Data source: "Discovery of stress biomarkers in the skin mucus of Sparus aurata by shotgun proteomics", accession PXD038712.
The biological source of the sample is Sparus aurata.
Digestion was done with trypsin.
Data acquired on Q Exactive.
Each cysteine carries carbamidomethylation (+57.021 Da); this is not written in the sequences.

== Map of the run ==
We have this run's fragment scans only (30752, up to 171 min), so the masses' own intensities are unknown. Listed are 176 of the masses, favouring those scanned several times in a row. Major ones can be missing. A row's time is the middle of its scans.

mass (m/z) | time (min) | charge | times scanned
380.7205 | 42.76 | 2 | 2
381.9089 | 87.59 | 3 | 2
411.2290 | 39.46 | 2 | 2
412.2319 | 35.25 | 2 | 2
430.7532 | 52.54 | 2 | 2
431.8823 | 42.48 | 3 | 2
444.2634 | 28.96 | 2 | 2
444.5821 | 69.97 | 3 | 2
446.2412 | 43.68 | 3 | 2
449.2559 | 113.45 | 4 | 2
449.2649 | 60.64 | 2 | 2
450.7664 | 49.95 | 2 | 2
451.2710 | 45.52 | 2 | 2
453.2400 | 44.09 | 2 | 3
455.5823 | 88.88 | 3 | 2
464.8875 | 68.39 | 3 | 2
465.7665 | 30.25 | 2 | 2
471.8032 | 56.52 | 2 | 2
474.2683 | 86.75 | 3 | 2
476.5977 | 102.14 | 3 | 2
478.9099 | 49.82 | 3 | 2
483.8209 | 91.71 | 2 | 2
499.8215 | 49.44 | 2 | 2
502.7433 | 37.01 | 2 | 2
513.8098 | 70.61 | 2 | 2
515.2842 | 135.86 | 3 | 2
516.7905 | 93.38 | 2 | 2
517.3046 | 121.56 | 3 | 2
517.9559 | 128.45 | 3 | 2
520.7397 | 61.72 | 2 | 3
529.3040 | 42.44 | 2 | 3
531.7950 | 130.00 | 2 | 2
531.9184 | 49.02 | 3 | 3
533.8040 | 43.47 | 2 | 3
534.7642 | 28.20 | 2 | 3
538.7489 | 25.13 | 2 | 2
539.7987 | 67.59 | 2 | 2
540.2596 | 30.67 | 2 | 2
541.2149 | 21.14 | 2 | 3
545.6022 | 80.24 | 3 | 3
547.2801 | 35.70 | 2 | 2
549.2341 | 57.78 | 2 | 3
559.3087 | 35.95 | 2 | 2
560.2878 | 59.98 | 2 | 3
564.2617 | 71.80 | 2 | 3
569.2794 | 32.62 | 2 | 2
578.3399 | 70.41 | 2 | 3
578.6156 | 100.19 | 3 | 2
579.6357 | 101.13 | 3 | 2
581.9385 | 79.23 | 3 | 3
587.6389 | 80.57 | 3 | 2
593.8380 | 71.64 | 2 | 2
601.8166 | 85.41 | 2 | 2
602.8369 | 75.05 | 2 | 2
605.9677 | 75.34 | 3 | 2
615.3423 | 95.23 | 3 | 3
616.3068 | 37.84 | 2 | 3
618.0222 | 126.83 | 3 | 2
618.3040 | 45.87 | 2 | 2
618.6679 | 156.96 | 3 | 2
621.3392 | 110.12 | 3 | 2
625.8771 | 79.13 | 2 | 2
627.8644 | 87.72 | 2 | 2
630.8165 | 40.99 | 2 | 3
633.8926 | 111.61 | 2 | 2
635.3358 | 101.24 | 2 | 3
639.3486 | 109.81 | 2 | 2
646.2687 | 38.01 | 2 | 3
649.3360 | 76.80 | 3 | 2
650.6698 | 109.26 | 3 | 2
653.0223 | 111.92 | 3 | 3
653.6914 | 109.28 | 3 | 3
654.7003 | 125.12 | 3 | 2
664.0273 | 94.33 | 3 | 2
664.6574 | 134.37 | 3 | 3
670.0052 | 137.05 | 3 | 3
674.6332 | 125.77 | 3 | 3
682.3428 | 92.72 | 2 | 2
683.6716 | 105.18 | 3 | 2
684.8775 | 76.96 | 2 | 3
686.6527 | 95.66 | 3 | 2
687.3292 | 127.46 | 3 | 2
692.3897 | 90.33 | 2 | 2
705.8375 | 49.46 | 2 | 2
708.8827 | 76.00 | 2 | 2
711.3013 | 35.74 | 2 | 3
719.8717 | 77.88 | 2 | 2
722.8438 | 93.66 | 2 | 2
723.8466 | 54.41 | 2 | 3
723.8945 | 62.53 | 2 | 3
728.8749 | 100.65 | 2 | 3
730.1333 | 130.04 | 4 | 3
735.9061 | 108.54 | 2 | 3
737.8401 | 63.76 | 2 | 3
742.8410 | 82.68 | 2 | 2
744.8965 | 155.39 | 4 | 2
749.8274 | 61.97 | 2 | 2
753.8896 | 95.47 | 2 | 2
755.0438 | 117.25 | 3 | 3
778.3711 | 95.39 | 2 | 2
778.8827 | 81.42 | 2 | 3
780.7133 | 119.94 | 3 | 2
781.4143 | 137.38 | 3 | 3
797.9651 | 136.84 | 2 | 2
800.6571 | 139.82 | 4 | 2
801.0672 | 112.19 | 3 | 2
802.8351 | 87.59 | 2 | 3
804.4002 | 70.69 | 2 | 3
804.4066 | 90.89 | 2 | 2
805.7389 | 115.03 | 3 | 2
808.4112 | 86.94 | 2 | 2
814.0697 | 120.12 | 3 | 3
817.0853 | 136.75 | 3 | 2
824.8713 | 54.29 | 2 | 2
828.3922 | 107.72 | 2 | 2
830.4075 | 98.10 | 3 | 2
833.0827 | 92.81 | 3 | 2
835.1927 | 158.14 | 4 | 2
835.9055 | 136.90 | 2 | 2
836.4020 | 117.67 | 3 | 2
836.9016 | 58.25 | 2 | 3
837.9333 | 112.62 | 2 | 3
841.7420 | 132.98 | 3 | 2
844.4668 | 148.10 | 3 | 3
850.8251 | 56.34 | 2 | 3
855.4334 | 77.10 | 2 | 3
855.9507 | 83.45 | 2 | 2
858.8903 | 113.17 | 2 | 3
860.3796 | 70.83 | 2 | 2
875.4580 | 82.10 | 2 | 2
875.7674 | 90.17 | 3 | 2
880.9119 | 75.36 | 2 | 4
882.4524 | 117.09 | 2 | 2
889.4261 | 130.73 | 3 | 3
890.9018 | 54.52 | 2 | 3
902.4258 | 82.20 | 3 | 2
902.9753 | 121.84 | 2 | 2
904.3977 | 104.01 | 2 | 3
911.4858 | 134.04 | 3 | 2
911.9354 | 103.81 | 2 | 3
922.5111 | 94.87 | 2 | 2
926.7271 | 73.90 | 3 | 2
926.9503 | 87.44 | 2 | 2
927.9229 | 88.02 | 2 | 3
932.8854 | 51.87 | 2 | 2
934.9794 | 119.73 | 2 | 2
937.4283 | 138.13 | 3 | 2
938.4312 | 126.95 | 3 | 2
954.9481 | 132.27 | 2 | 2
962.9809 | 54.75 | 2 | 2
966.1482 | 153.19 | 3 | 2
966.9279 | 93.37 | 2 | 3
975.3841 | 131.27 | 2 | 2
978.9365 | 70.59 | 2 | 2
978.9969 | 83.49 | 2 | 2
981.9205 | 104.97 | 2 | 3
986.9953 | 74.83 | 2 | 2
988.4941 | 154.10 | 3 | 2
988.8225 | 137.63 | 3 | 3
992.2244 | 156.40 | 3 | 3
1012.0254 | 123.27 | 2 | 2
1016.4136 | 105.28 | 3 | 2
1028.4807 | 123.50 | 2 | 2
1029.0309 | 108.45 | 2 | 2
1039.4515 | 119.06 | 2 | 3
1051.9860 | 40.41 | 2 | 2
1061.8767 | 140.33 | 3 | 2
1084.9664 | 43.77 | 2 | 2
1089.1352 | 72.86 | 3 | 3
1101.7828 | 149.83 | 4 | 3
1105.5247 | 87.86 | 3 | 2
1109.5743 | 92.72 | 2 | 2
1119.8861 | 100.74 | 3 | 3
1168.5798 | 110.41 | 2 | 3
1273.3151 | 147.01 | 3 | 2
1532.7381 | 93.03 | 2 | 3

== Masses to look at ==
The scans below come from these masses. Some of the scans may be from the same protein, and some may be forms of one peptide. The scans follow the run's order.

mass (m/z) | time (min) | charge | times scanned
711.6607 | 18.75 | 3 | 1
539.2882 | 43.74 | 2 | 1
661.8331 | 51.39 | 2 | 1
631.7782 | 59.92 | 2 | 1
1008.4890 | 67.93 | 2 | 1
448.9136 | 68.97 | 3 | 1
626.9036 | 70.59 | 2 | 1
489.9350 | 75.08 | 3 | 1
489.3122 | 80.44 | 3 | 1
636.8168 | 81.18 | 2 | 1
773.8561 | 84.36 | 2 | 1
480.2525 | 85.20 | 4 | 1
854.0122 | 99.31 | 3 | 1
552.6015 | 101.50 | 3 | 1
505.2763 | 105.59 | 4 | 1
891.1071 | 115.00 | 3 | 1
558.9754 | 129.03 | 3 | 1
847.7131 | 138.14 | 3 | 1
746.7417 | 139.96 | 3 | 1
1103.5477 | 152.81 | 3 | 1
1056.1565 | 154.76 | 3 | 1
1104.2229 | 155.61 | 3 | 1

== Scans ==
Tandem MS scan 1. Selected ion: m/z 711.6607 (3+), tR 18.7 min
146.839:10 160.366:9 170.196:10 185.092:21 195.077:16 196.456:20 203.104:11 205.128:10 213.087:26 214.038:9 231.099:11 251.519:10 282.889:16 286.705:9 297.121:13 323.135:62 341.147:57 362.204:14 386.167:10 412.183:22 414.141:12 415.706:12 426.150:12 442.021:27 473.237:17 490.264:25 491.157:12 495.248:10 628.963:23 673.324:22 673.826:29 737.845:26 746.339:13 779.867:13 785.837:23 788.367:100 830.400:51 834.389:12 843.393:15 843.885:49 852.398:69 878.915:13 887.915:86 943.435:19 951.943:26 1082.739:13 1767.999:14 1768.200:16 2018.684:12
Candidate: ETQAQTETREEPQDQSGAK
Estimated confidence: almost certain
Identified fragments:
| m/z | ion |
|---|---|
| 203.104 | a(2) |
| 213.087 | b(2)-18 |
| 231.099 | b(2) |
| 341.147 | b(3)-18 |
| 362.204 | y(4) |
| 412.183 | b(4)-18 |
| 415.706 | y(8)(2+) |
| 473.237 | y(5)-17 |
| 490.264 | y(5) |
| 673.324 | y(12)(2+) |
| 673.826 | y(12)(2+) isotope |
| 737.845 | y(13)(2+) |
| 788.367 | y(14)(2+) |
| 830.400 | y(8) |
| 843.393 | y(15)-18(2+) |
| 843.885 | y(15)-17(2+) |
| 852.398 | y(15)(2+) |
| 878.915 | y(16)-18(2+) |
| 887.915 | y(16)(2+) |
| 943.435 | y(17)-17(2+) |
| 951.943 | y(17)(2+) |

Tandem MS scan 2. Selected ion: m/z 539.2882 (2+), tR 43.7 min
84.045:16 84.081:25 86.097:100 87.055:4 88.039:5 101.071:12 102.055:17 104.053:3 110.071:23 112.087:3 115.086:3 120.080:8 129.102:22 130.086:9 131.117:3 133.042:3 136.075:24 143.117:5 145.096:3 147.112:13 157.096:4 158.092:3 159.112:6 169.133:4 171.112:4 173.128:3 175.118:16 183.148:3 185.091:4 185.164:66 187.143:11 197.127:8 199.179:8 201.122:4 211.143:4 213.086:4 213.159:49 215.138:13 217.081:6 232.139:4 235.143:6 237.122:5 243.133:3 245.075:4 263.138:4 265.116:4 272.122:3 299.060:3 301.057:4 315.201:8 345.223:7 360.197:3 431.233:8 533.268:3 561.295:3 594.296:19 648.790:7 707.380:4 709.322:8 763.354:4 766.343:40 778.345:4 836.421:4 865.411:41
Candidate: VLVGDYAQGR
Estimated confidence: almost certain
Identified fragments:
| m/z | ion |
|---|---|
| 84.045 | Imm-Q-17 |
| 86.097 | Imm-L/I |
| 88.039 | Imm-D |
| 101.071 | Imm-Q |
| 112.087 | Imm-R-17 |
| 129.102 | VG-28 internal |
| 136.075 | Imm-Y |
| 157.096 | VG internal |
| 158.092 | y(1)-17 |
| 175.118 | y(1) |
| 185.164 | a(2) |
| 213.159 | b(2) |
| 232.139 | y(2) |
| 272.122 | VGD internal |
| 360.197 | y(3) |
| 431.233 | y(4) |
| 594.296 | y(5) |
| 709.322 | y(6) |
| 766.343 | y(7) |
| 865.411 | y(8) |

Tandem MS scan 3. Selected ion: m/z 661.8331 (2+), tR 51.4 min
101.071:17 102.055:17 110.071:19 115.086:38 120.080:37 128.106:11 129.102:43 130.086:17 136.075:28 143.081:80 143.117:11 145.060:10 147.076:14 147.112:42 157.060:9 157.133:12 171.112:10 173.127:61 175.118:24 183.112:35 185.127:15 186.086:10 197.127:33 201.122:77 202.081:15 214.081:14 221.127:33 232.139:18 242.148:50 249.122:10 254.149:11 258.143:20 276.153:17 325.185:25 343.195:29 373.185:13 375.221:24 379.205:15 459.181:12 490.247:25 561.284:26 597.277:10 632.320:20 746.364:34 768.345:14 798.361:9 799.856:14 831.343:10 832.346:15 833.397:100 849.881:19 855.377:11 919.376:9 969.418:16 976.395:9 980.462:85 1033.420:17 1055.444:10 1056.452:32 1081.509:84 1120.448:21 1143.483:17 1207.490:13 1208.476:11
Candidate: AAVTFSNAADVEK
Estimated confidence: almost certain
Identified fragments:
| m/z | ion |
|---|---|
| 102.055 | Imm-E |
| 115.086 | a(2) |
| 120.080 | Imm-F |
| 129.102 | y(1)-18 |
| 130.086 | y(1)-17 |
| 143.081 | b(2) |
| 143.117 | AV-28 internal |
| 147.112 | y(1) |
| 171.112 | AV internal |
| 173.127 | VT-28 internal |
| 183.112 | VT-18 internal |
| 186.086 | NA internal |
| 201.122 | VT internal |
| 202.081 | SN internal |
| 221.127 | TF-28 internal |
| 242.148 | b(3) |
| 249.122 | TF internal |
| 258.143 | y(2)-18 |
| 276.153 | y(2) |
| 325.185 | b(4)-18 |
| 343.195 | b(4) |
| 375.221 | y(3) |
| 490.247 | y(4) |
| 561.284 | y(5) |
| 632.320 | y(6) |
| 746.364 | y(7) |
| 833.397 | y(8) |
| 980.462 | y(9) |
| 1081.509 | y(10) |

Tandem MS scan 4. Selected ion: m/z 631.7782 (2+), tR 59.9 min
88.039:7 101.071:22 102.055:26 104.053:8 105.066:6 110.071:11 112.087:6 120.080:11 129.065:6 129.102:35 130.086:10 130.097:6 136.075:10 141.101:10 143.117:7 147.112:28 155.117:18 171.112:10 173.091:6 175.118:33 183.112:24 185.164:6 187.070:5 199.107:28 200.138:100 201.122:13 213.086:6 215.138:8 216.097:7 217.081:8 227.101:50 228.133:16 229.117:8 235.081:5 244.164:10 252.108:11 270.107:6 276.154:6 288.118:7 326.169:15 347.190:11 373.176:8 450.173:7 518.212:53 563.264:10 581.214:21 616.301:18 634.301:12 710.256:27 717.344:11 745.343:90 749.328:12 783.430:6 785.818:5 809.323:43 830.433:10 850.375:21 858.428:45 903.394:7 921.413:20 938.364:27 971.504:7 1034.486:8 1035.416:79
Candidate: NLPEVEMCDR
Estimated confidence: almost certain
Identified fragments:
| m/z | ion |
|---|---|
| 88.039 | Imm-D |
| 102.055 | Imm-E |
| 104.053 | Imm-M |
| 112.087 | Imm-R-17 |
| 175.118 | y(1) |
| 200.138 | a(2) |
| 228.133 | b(2) |
| 326.169 | PEV internal |
| 450.173 | y(3) |
| 518.212 | y(8)(2+) |
| 581.214 | y(4) |
| 710.256 | y(5) |
| 809.323 | y(6) |
| 938.364 | y(7) |
| 1035.416 | y(8) |

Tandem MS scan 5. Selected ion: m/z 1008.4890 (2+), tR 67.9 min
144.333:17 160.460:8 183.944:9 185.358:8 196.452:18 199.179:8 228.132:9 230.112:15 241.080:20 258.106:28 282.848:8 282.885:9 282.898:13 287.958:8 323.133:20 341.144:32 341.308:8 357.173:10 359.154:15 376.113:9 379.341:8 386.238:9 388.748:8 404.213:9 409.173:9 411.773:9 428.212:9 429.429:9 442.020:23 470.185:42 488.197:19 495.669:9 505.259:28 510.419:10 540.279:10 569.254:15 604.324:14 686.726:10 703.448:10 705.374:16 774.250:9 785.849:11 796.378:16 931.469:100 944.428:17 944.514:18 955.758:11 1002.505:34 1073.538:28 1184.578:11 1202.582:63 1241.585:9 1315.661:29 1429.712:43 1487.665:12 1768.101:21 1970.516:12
Candidate: ETQEVNIEAAPETVTQEK
Estimated confidence: almost certain
Identified fragments:
| m/z | ion |
|---|---|
| 228.132 | NI internal |
| 230.112 | TQ internal |
| 258.106 | QE internal |
| 341.144 | b(3)-18 |
| 357.173 | QEV internal |
| 359.154 | b(3) |
| 404.213 | y(3) |
| 428.212 | NIEA internal |
| 470.185 | b(4)-18 |
| 488.197 | b(4) |
| 505.259 | y(4) |
| 569.254 | b(5)-18 |
| 604.324 | y(5) |
| 705.374 | y(6) |
| 796.378 | b(7)-18 |
| 931.469 | y(8) |
| 1002.505 | y(9) |
| 1073.538 | y(10) |
| 1184.578 | y(11)-18 |
| 1202.582 | y(11) |
| 1315.661 | y(12) |
| 1429.712 | y(13) |

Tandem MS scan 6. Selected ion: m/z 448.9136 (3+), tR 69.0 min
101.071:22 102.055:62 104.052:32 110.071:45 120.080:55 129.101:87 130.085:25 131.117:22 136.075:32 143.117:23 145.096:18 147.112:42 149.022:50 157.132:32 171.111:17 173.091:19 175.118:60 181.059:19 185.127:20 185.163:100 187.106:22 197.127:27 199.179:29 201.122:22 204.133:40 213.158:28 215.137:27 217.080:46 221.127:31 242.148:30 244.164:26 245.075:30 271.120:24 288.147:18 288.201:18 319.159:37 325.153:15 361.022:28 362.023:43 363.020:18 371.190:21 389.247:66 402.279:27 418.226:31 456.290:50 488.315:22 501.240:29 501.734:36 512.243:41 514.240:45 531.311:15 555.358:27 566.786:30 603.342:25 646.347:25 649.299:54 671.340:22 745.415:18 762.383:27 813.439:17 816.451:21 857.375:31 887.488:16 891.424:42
Candidate: VLLQEIHSYSR
Estimated confidence: almost certain
Identified fragments:
| m/z | ion |
|---|---|
| 101.071 | Imm-Q |
| 102.055 | Imm-E |
| 110.071 | Imm-H |
| 136.075 | Imm-Y |
| 175.118 | y(1) |
| 185.163 | a(2) |
| 213.158 | b(2) |
| 325.153 | y(5)(2+) |
| 371.190 | LQE internal |
| 501.240 | y(8)-18(2+) |
| 501.734 | y(8)-17(2+) |
| 512.243 | y(4) |
| 566.786 | y(9)(2+) |
| 649.299 | y(5) |
| 762.383 | y(6) |
| 816.451 | b(7)-17 |
| 891.424 | y(7) |
Probably co-isolated: DELTAAVEDVRK, 3+, precursor 449.24. Ions: y(1) 147.112, b(2) 245.075, y(3) 402.279, y(5) 646.347, y(6) 745.415, y(8) 887.488

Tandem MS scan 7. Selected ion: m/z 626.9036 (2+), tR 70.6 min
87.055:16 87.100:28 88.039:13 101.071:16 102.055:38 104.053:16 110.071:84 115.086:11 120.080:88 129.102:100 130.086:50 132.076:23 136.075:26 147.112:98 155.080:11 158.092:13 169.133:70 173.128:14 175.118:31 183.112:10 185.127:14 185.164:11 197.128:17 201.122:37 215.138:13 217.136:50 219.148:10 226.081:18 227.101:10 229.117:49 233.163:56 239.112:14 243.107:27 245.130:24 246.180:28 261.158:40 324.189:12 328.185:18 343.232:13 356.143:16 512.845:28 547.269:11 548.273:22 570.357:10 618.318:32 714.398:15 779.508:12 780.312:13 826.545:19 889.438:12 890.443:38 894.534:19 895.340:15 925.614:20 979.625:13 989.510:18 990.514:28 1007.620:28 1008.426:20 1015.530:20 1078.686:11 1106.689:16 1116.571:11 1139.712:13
Candidate: IDVVTRPLIVK
Estimated confidence: almost certain
Identified fragments:
| m/z | ion |
|---|---|
| 88.039 | Imm-D |
| 129.102 | y(1)-18 |
| 130.086 | y(1)-17 |
| 147.112 | y(1) |
| 201.122 | a(2) |
| 229.117 | b(2) |
| 246.180 | y(2) |
| 328.185 | b(3) |
| 512.845 | y(9)(2+) |
| 570.357 | y(10)(2+) |
| 826.545 | y(7) |
| 894.534 | b(8) |
| 925.614 | y(8) |
| 979.625 | a(9) |
| 1007.620 | b(9) |
| 1078.686 | a(10) |
| 1106.689 | b(10) |
| 1139.712 | y(10) |

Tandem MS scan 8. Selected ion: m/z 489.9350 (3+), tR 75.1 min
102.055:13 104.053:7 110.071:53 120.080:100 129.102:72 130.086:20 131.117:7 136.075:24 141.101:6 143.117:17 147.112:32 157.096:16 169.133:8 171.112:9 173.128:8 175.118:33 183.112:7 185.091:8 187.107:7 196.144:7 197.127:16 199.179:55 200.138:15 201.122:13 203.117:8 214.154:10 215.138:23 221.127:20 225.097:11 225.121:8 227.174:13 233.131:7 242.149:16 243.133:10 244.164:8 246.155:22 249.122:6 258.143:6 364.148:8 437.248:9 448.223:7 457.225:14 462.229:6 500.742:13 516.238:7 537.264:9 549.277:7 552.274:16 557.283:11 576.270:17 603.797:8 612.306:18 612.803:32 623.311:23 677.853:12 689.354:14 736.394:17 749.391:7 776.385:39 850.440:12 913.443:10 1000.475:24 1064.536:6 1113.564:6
Candidate: ILQLSHSLNSEAR
Estimated confidence: almost certain
Identified fragments:
| m/z | ion |
|---|---|
| 102.055 | Imm-E |
| 110.071 | Imm-H |
| 175.118 | y(1) |
| 199.179 | a(2) |
| 227.174 | b(2) |
| 246.155 | y(2) |
| 448.223 | y(8)-18(2+) |
| 457.225 | y(8)(2+) |
| 462.229 | y(4) |
| 500.742 | y(9)(2+) |
| 557.283 | y(10)(2+) |
| 576.270 | y(5) |
| 612.306 | y(11)-18(2+) |
| 612.803 | y(11)-17(2+) |
| 677.853 | y(12)(2+) |
| 689.354 | y(6) |
| 776.385 | y(7) |
| 913.443 | y(8) |
| 1000.475 | y(9) |
| 1113.564 | y(10) |

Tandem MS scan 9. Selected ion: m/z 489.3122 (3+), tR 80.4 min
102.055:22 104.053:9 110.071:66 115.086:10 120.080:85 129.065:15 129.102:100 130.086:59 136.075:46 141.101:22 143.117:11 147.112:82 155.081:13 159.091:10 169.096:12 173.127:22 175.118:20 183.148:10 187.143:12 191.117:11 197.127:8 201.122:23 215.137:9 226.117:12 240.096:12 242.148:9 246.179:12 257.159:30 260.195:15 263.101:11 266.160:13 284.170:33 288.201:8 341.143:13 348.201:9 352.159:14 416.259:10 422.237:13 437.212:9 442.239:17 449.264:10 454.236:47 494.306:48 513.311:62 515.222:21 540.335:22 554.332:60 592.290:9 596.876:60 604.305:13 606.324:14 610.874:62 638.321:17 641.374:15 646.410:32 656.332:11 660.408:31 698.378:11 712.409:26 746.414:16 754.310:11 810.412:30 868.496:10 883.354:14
Compared with scan 7, this peptide measures about 213.12 Da heavier. Shared peaks include that scan's y(1) and y(2). Shifted by that mass: scan 7's b(2) to 442.239 (b(4) here).
Candidate: GRIDVVTRPLIVK
Estimated confidence: highly likely
Identified fragments:
| m/z | ion |
|---|---|
| 129.102 | y(1)-18 |
| 130.086 | y(1)-17 |
| 147.112 | y(1) |
| 246.179 | y(2) |
| 442.239 | b(4) |
| 449.264 | b(8)(2+) |
| 554.332 | b(10)(2+) |
| 610.874 | b(11)(2+) |
| 660.408 | b(12)(2+) |
Probably co-isolated: DLAHMADEAPQLR, 3+, precursor 489.57. Ions: y(1) 175.118, y(2) 288.201, y(3) 416.259, b(4) 437.212, y(4) 513.311, b(7) 754.310, b(8) 883.354

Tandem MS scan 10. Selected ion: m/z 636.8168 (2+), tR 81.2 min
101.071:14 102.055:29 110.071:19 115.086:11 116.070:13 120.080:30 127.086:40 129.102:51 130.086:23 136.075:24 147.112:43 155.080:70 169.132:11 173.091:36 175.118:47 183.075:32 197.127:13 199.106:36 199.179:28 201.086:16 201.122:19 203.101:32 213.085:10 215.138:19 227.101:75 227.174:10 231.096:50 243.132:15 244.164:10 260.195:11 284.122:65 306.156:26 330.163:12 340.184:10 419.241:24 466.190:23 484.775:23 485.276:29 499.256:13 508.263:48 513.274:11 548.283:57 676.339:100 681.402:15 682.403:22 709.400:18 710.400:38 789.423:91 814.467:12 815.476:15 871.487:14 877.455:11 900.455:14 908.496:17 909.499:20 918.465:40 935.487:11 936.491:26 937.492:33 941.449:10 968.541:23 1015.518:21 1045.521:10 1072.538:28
Candidate: EAGPELQEIMR
Estimated confidence: almost certain
Identified fragments:
| m/z | ion |
|---|---|
| 101.071 | Imm-Q |
| 102.055 | a(1) |
| 173.091 | a(2) |
| 175.118 | y(1) |
| 183.075 | b(2)-18 |
| 201.086 | b(2) |
| 284.122 | GPE internal |
| 306.156 | y(2) |
| 330.163 | y(5)-17(2+) |
| 340.184 | PEL internal |
| 419.241 | y(3) |
| 466.190 | b(5)-18 |
| 499.256 | y(8)-18(2+) |
| 508.263 | y(8)(2+) |
| 548.283 | y(4) |
| 676.339 | y(5) |
| 789.423 | y(6) |
| 900.455 | y(7)-18 |
| 918.465 | y(7) |
| 1015.518 | y(8) |
| 1072.538 | y(9) |

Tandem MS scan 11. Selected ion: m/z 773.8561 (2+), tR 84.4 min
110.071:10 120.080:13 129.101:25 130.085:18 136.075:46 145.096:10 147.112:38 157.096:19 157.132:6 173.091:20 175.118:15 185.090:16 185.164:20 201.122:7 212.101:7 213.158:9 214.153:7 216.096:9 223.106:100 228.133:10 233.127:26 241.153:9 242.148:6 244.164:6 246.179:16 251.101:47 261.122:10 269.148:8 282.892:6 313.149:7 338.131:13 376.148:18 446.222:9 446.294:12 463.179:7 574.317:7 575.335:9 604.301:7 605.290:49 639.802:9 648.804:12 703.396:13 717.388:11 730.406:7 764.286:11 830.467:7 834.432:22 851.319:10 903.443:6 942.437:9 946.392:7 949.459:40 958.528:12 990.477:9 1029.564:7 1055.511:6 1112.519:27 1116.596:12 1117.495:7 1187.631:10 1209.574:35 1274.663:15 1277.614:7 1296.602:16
Candidate: SYSPYDMQESIVK
Estimated confidence: almost certain
Identified fragments:
| m/z | ion |
|---|---|
| 129.101 | y(1)-18 |
| 130.085 | y(1)-17 |
| 136.075 | Imm-Y |
| 147.112 | y(1) |
| 157.096 | SP-28 internal |
| 185.090 | SP internal |
| 185.164 | IV-28 internal |
| 201.122 | SI internal |
| 213.158 | IV internal |
| 223.106 | a(2) |
| 233.127 | PY-28 internal |
| 246.179 | y(2) |
| 251.101 | b(2) |
| 261.122 | PY internal |
| 338.131 | b(3) |
| 376.148 | PYD internal |
| 446.294 | y(4) |
| 463.179 | SPYD internal |
| 575.335 | y(5) |
| 605.290 | y(10)(2+) |
| 639.802 | y(11)-18(2+) |
| 648.804 | y(11)(2+) |
| 703.396 | y(6) |
| 764.286 | PYDMQE internal |
| 834.432 | y(7) |
| 949.459 | y(8) |
| 1112.519 | y(9) |
| 1209.574 | y(10) |
| 1296.602 | y(11) |

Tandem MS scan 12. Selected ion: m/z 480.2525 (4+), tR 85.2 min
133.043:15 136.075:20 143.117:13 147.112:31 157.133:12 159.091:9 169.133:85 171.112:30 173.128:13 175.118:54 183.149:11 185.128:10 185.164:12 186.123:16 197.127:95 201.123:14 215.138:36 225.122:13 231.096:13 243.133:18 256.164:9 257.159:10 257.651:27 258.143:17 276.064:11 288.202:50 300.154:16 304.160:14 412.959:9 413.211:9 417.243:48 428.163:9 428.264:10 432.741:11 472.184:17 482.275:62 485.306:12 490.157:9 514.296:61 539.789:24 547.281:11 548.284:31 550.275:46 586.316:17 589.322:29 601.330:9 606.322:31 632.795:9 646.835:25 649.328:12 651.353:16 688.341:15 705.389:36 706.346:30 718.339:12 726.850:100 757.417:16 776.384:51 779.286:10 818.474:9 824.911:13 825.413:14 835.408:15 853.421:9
Candidate: LGVPVCDVDVGRHPELR
Estimated confidence: almost certain
Identified fragments:
| m/z | ion |
|---|---|
| 133.043 | Imm-C(cam) |
| 143.117 | a(2) |
| 169.133 | VP-28 internal |
| 171.112 | b(2) |
| 175.118 | y(1) |
| 197.127 | VP internal |
| 215.138 | EL-28 internal |
| 225.122 | EL-18 internal |
| 243.133 | EL internal |
| 257.651 | y(4)(2+) |
| 276.064 | CD internal |
| 288.202 | y(2) |
| 412.959 | y(14)(4+) |
| 413.211 | y(14)(4+) isotope |
| 417.243 | y(3) |
| 432.741 | y(7)(2+) |
| 472.184 | PVCD internal |
| 482.275 | y(8)(2+) |
| 490.157 | CDVD internal |
| 514.296 | y(4) |
| 539.789 | y(9)(2+) |
| 550.275 | y(14)(3+) |
| 589.322 | y(10)(2+) |
| 646.835 | y(11)(2+) |
| 651.353 | y(5) |
| 718.339 | y(12)-17(2+) |
| 726.850 | y(12)(2+) |
| 776.384 | y(13)(2+) |
| 824.911 | y(14)(2+) |
| 825.413 | y(14)(2+) isotope |

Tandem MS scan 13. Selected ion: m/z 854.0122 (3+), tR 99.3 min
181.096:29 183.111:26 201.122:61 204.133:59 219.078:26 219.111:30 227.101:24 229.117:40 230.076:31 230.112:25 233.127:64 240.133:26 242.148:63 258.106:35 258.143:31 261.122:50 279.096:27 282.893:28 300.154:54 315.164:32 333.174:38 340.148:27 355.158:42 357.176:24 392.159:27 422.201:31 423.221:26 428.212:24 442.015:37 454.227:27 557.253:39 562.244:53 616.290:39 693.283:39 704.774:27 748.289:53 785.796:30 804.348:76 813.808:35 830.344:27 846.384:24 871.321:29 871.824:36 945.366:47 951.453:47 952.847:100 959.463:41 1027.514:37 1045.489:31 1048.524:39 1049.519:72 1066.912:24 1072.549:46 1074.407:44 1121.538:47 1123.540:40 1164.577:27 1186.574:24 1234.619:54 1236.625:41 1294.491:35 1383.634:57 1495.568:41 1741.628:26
Candidate: ADLQEVYDMSNGYEDHMGGDEGK
Estimated confidence: almost certain
Identified fragments:
| m/z | ion |
|---|---|
| 204.133 | y(2) |
| 230.076 | GGD internal |
| 300.154 | b(3) |
| 315.164 | y(3)-18 |
| 333.174 | y(3) |
| 357.176 | DLQ internal |
| 428.212 | b(4) |
| 557.253 | b(5) |
| 562.244 | y(6) |
| 693.283 | y(7) |
| 704.774 | y(13)(2+) |
| 748.289 | y(14)(2+) |
| 813.808 | y(15)(2+) |
| 830.344 | y(8) |
| 871.321 | y(16)(2+) |
| 871.824 | y(16)(2+) isotope |
| 945.366 | y(9) |
| 952.847 | y(17)(2+) |
| 1066.912 | y(19)(2+) |
| 1074.407 | y(10) |
| 1294.491 | y(12) |
| 1495.568 | y(14) |
| 1741.628 | y(16) |

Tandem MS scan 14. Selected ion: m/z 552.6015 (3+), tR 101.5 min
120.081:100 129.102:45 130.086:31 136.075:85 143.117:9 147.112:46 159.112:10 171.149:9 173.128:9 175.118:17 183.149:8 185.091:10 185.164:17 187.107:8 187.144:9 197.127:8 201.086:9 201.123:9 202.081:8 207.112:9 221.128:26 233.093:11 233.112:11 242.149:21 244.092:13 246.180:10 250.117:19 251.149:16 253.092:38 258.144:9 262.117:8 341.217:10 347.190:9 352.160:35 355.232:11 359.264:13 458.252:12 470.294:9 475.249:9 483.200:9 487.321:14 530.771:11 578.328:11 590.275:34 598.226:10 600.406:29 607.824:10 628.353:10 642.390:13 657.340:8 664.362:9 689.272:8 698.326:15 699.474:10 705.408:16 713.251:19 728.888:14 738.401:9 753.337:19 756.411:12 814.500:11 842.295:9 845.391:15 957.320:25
Candidate: DHVMDDEDVIQLVK
Estimated confidence: almost certain
Identified fragments:
| m/z | ion |
|---|---|
| 129.102 | y(1)-18 |
| 130.086 | y(1)-17 |
| 147.112 | y(1) |
| 246.180 | y(2) |
| 253.092 | b(2) |
| 341.217 | VIQ internal |
| 352.160 | b(3) |
| 355.232 | IQL internal |
| 359.264 | y(3) |
| 470.294 | y(4)-17 |
| 483.200 | b(4) |
| 487.321 | y(4) |
| 598.226 | b(5) |
| 600.406 | y(5) |
| 699.474 | y(6) |
| 713.251 | b(6) |
| 814.500 | y(7) |
| 842.295 | b(7) |
| 957.320 | b(8) |

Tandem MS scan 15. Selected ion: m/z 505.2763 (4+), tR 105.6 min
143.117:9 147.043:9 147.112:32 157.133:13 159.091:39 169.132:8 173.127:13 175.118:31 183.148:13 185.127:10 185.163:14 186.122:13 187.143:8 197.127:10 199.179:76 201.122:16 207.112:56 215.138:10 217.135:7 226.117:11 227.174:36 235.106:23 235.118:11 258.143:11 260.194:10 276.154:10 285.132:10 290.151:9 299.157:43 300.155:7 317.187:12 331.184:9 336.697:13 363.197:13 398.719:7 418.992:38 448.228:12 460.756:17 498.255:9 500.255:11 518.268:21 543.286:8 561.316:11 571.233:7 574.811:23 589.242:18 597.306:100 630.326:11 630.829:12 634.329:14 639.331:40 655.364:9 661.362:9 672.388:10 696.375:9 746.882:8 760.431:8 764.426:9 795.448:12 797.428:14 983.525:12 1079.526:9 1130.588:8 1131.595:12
Candidate: LLLADPQHFSVTVPHTSR
Estimated confidence: almost certain
Identified fragments:
| m/z | ion |
|---|---|
| 175.118 | y(1) |
| 199.179 | a(2) |
| 227.174 | b(2) |
| 290.151 | y(5)-18(2+) |
| 299.157 | y(5)(2+) |
| 300.155 | LAD internal |
| 363.197 | y(3) |
| 498.255 | y(13)(3+) |
| 500.255 | y(4) |
| 597.306 | y(5) |
| 634.329 | y(11)(2+) |
| 696.375 | y(6) |
| 746.882 | y(13)(2+) |
| 797.428 | y(7) |
| 983.525 | y(9) |
| 1130.588 | y(10) |
| 1131.595 | y(10) isotope |

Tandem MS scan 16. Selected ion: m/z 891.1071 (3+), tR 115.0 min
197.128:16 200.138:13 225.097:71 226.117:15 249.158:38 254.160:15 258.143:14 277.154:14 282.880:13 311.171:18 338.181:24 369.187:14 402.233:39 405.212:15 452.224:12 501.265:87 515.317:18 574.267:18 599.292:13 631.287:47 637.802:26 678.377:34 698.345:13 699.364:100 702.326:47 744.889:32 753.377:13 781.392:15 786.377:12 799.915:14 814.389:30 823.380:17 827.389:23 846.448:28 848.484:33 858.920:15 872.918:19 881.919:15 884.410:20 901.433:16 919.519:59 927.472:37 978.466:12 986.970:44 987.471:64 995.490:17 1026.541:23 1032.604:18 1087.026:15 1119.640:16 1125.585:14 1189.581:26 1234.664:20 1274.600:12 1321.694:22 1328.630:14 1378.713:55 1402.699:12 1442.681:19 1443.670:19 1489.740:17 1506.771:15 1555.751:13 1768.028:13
Candidate: RPDLSEEGKFDGWQVLDPTPQEK
Estimated confidence: almost certain
Identified fragments:
| m/z | ion |
|---|---|
| 254.160 | b(2) |
| 258.143 | y(2)-18 |
| 369.187 | b(3) |
| 501.265 | y(4) |
| 637.802 | b(11)(2+) |
| 698.345 | b(6) |
| 699.364 | y(6) |
| 814.389 | y(7) |
| 823.380 | b(14)(2+) |
| 827.389 | b(7) |
| 872.918 | b(15)(2+) |
| 884.410 | b(8) |
| 927.472 | y(8) |
| 978.466 | b(17)-17(2+) |
| 986.970 | b(17)(2+) |
| 987.471 | y(17)(2+) |
| 1026.541 | y(9) |
| 1189.581 | b(21)-18(2+) |
| 1274.600 | b(11) |

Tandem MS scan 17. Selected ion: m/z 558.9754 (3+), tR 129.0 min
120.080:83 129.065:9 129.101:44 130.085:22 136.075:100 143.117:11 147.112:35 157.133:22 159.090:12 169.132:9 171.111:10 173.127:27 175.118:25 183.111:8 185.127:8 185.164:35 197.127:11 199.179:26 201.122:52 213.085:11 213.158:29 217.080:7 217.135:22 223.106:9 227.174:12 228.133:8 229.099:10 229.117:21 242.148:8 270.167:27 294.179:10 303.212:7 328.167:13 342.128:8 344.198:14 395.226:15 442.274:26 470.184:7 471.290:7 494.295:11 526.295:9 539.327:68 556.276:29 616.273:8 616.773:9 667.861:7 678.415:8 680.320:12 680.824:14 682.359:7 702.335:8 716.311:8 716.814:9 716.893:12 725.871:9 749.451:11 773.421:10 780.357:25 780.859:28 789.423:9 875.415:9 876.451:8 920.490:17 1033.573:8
Candidate: IVMIPDEQAAIVTFK
Estimated confidence: almost certain
Identified fragments:
| m/z | ion |
|---|---|
| 120.080 | Imm-F |
| 129.101 | y(1)-18 |
| 130.085 | y(1)-17 |
| 147.112 | y(1) |
| 185.164 | a(2) |
| 213.158 | b(2) |
| 294.179 | y(2) |
| 342.128 | PDE internal |
| 344.198 | b(3) |
| 395.226 | y(3) |
| 470.184 | PDEQ internal |
| 494.295 | y(4) |
| 678.415 | y(6) |
| 749.451 | y(7) |

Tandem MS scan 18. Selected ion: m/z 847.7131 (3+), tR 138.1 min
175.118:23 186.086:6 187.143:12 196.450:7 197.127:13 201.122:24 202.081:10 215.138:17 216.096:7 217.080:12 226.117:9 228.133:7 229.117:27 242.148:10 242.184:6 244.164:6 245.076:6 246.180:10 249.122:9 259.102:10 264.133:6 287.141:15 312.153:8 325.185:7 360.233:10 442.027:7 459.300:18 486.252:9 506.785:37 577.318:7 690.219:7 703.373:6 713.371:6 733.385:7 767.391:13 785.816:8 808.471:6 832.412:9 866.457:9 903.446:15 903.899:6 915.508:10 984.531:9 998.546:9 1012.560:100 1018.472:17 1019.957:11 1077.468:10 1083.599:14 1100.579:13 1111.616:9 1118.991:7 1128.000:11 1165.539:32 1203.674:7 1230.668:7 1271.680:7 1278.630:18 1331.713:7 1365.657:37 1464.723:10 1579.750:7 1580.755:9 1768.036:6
Candidate: [Acetyl]-MITDTNDEDVSLFDAEEDVGKR
Estimated confidence: almost certain
Identified fragments:
| m/z | ion |
|---|---|
| 175.118 | y(1) |
| 287.141 | b(2) |
| 360.233 | y(3) |
| 459.300 | y(4) |
| 703.373 | y(6) |
| 832.412 | y(7) |
| 903.446 | y(8) |
| 903.899 | y(16)-17(2+) |
| 1018.472 | y(9) |
| 1019.957 | y(18)(2+) |
| 1077.468 | y(19)(2+) |
| 1118.991 | y(20)-18(2+) |
| 1128.000 | y(20)(2+) |
| 1165.539 | y(10) |
| 1278.630 | y(11) |
| 1365.657 | y(12) |
| 1464.723 | y(13) |
| 1579.750 | y(14) |
| 1580.755 | y(14) isotope |

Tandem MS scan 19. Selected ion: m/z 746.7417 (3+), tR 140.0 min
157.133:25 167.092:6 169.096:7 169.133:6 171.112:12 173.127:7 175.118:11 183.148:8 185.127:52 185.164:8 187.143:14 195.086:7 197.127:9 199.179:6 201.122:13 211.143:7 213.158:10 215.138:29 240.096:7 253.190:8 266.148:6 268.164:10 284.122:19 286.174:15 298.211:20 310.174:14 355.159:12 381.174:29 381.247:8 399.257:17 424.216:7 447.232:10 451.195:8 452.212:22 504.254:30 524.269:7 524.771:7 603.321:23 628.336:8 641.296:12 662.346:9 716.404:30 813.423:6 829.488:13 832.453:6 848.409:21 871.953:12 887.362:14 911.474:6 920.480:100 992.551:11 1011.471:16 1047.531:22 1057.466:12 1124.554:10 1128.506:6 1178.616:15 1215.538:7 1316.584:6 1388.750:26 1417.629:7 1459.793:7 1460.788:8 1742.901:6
Candidate: LALTPPADAPIGEYILVGHYK
Estimated confidence: almost certain
Identified fragments:
| m/z | ion |
|---|---|
| 157.133 | a(2) |
| 167.092 | GH-28 internal |
| 169.096 | PA internal |
| 171.112 | IG internal |
| 183.148 | PI-28 internal |
| 185.127 | b(2) |
| 185.164 | LV-28 internal |
| 187.143 | LT-28 internal |
| 195.086 | GH internal |
| 197.127 | LT-18 internal |
| 211.143 | PI internal |
| 213.158 | LV internal |
| 215.138 | LT internal |
| 266.148 | PPA internal |
| 268.164 | PIG internal |
| 284.122 | PAD internal |
| 286.174 | ALT internal |
| 298.211 | b(3) |
| 310.174 | y(2) |
| 355.159 | PADA internal |
| 381.174 | PPAD internal |
| 381.247 | b(4)-18 |
| 399.257 | b(4) |
| 447.232 | y(3) |
| 452.212 | PPADA internal |
| 504.254 | y(4) |
| 603.321 | y(5) |
| 716.404 | y(6) |
| 829.488 | y(7) |
| 832.453 | b(9)-18 |
| 871.953 | y(16)(2+) |
| 911.474 | y(17)-18(2+) |
| 920.480 | y(17)(2+) |
| 992.551 | y(8) |
| 1178.616 | y(10) |
| 1388.750 | y(12) |
| 1459.793 | y(13) |
| 1460.788 | y(13) isotope |
| 1742.901 | y(16) |
Probably co-isolated: QFGYIVLTTSAGIMDHEEAR, 3+, precursor 746.70. Ions: y(1) 175.118, y(5) 641.296, y(7) 887.362, y(9) 1057.466, y(10) 1128.506, y(11) 1215.538, y(12) 1316.584, y(13) 1417.629

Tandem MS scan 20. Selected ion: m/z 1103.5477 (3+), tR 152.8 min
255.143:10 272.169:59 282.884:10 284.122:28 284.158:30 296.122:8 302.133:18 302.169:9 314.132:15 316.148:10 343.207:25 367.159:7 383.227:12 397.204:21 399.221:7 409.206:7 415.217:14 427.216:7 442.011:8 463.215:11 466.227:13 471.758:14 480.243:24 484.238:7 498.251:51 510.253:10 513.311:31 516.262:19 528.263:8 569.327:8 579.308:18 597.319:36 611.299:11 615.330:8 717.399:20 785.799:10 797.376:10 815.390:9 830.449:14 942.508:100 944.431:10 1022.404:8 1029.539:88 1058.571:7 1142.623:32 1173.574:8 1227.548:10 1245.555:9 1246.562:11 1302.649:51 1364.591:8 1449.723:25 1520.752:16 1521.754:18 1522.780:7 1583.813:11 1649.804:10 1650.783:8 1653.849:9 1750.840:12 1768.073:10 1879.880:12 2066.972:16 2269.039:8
Candidate: DVSLTVPDTITTWETEAFCLSPQGFGLAPR
Estimated confidence: almost certain
Identified fragments:
| m/z | ion |
|---|---|
| 255.143 | y(2)-17 |
| 272.169 | y(2) |
| 284.122 | b(3)-18 |
| 284.158 | SLT-18 internal |
| 296.122 | PDT-18 internal |
| 302.133 | b(3) |
| 302.169 | SLT internal |
| 314.132 | PDT internal |
| 343.207 | y(3) |
| 397.204 | b(4)-18 |
| 415.217 | b(4) |
| 427.216 | PDTI internal |
| 471.758 | y(9)(2+) |
| 498.251 | b(5)-18 |
| 513.311 | y(5) |
| 516.262 | b(5) |
| 528.263 | PDTIT internal |
| 597.319 | b(6)-18 |
| 615.330 | b(6) |
| 717.399 | y(7) |
| 942.508 | y(9) |
| 1029.539 | y(10) |
| 1142.623 | y(11) |
| 1302.649 | y(12) |
| 1449.723 | y(13) |
| 1520.752 | y(14) |
| 1521.754 | y(14) isotope |
| 1649.804 | y(15) |
| 1750.840 | y(16) |
| 1879.880 | y(17) |

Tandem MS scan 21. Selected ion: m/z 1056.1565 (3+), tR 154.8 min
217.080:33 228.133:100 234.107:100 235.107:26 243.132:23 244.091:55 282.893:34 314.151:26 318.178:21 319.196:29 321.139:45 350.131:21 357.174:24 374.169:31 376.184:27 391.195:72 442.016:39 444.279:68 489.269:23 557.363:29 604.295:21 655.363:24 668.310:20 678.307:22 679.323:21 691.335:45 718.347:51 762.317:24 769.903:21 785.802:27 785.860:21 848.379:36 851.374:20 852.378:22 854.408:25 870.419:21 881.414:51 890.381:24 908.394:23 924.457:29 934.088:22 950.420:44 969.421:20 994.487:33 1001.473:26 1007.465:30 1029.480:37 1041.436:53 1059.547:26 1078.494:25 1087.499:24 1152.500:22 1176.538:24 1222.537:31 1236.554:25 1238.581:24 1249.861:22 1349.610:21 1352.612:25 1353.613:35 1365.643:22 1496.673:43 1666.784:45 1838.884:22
Candidate: NLYADTTEVASTYAGIMQDQLYHIFSSQ
Estimated confidence: almost certain
Identified fragments:
| m/z | ion |
|---|---|
| 217.080 | y(2)-17 |
| 228.133 | b(2) |
| 234.107 | y(2) |
| 321.139 | y(3) |
| 350.131 | YAD internal |
| 357.174 | DQL internal |
| 374.169 | b(3)-17 |
| 391.195 | b(3) |
| 678.307 | b(6) |
| 718.347 | y(6) |
| 762.317 | b(7)-17 |
| 881.414 | y(7) |
| 890.381 | b(8)-18 |
| 908.394 | b(8) |
| 994.487 | y(8) |
| 1001.473 | y(17)(2+) |
| 1007.465 | b(9) |
| 1078.494 | b(10) |
| 1236.554 | y(22)-17(2+) |
| 1365.643 | y(11) |
| 1496.673 | y(12) |
| 1666.784 | y(14) |

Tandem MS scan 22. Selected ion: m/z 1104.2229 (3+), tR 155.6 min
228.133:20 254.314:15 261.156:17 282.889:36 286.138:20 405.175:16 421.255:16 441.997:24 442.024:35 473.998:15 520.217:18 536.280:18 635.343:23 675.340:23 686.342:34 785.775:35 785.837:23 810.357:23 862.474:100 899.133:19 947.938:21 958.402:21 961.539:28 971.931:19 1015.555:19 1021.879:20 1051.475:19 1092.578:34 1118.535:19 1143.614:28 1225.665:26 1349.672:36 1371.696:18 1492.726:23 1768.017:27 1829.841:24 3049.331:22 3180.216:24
Candidate: FSSVSFPALGTGQGGVNPSAVADAMVGAVVDFVR selected as M+1
Estimated confidence: about even
Identified fragments:
| m/z | ion |
|---|---|
| 228.133 | VGA internal |
| 286.138 | VAD internal |
| 421.255 | y(3) |
| 536.280 | y(4) |
| 635.343 | y(5) |
| 675.340 | y(13)(2+) |
| 862.474 | y(8) |
| 961.539 | y(9) |
| 1092.578 | y(10) |
| 1349.672 | y(13) |
| 1492.726 | b(16) |

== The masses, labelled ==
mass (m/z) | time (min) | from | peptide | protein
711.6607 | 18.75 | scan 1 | ETQAQTETREEPQDQSGAK | TPR
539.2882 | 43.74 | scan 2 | VLVGDYAQGR | Poly [ADP-ribose] polymerase (A0A671UDR1)
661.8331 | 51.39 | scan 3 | AAVTFSNAADVEK | Poly [ADP-ribose] polymerase (A0A671UDR1)
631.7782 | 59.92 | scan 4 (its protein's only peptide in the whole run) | NLPEVEMCDR | RSU1 (rests on one peptide)
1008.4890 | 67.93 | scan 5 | ETQEVNIEAAPETVTQEK | niban1a
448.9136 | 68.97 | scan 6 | VLLQEIHSYSR | Poly [ADP-ribose] polymerase (A0A671UDR1)
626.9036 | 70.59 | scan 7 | IDVVTRPLIVK | Alpha-2-macroglobulin domain-containing protein (A0A671V1M2)
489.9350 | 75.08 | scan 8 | ILQLSHSLNSEAR | Alpha-2-macroglobulin domain-containing protein (A0A671V1M2)
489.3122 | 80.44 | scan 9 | GRIDVVTRPLIVK | Alpha-2-macroglobulin domain-containing protein (A0A671V1M2)
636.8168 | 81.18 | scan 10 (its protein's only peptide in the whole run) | EAGPELQEIMR | AIG1-type G domain-containing protein (A0A671XGK3) (rests on one peptide)
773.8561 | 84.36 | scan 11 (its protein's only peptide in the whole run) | SYSPYDMQESIVK | ANXA2 (rests on one peptide)
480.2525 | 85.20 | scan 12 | LGVPVCDVDVGRHPELR | Zgc:152951 (A0A671XD13)
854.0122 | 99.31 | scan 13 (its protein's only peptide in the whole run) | ADLQEVYDMSNGYEDHMGGDEGK | ELAVL1 (rests on one peptide)
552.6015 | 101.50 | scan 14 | DHVMDDEDVIQLVK | DRG1
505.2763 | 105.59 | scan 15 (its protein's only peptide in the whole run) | LLLADPQHFSVTVPHTSR | MPP7 (rests on one peptide)
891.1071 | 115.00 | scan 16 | RPDLSEEGKFDGWQVLDPTPQEK | Protein-glutamine gamma-glutamyltransferase 2 (A0A671URP0)
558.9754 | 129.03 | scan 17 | IVMIPDEQAAIVTFK | Poly [ADP-ribose] polymerase (A0A671UDR1)
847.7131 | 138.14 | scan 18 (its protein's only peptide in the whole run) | [Acetyl]-MITDTNDEDVSLFDAEEDVGKR | tvp23b (rests on one peptide)
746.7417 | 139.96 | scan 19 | LALTPPADAPIGEYILVGHYK | Protein-glutamine gamma-glutamyltransferase 2 (A0A671URP0)
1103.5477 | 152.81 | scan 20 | DVSLTVPDTITTWETEAFCLSPQGFGLAPR | Alpha-2-macroglobulin domain-containing protein (A0A671V1M2)
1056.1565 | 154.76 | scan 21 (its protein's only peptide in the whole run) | NLYADTTEVASTYAGIMQDQLYHIFSSQ | apoc2 (rests on one peptide)
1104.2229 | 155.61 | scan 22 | FSSVSFPALGTGQGGVNPSAVADAMVGAVVDFVR selected as M+1 (uncertain) | Poly [ADP-ribose] polymerase (A0A671UDR1), if the peptide is right

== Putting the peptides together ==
- Scans 2, 3, 6 and 17: 4 peptides of Poly [ADP-ribose] polymerase (LOC115581324, A0A671UDR1). These scans cover residues 166-178, 233-247, 1172-1182 and 1796-1805 of its 1853 residues. Scan 22 may belong here too.
- Scans 7, 8, 9 and 20: 4 peptides of Alpha-2-macroglobulin domain-containing protein (LOC115568597, A0A671V1M2). These scans cover residues 139-151, 693-722 and 833-845 of its 1386 residues.
- Scans 16 and 19: 2 peptides of Protein-glutamine gamma-glutamyltransferase 2 (A0A671URP0). These scans cover residues 111-131 and 349-371 of its 460 residues.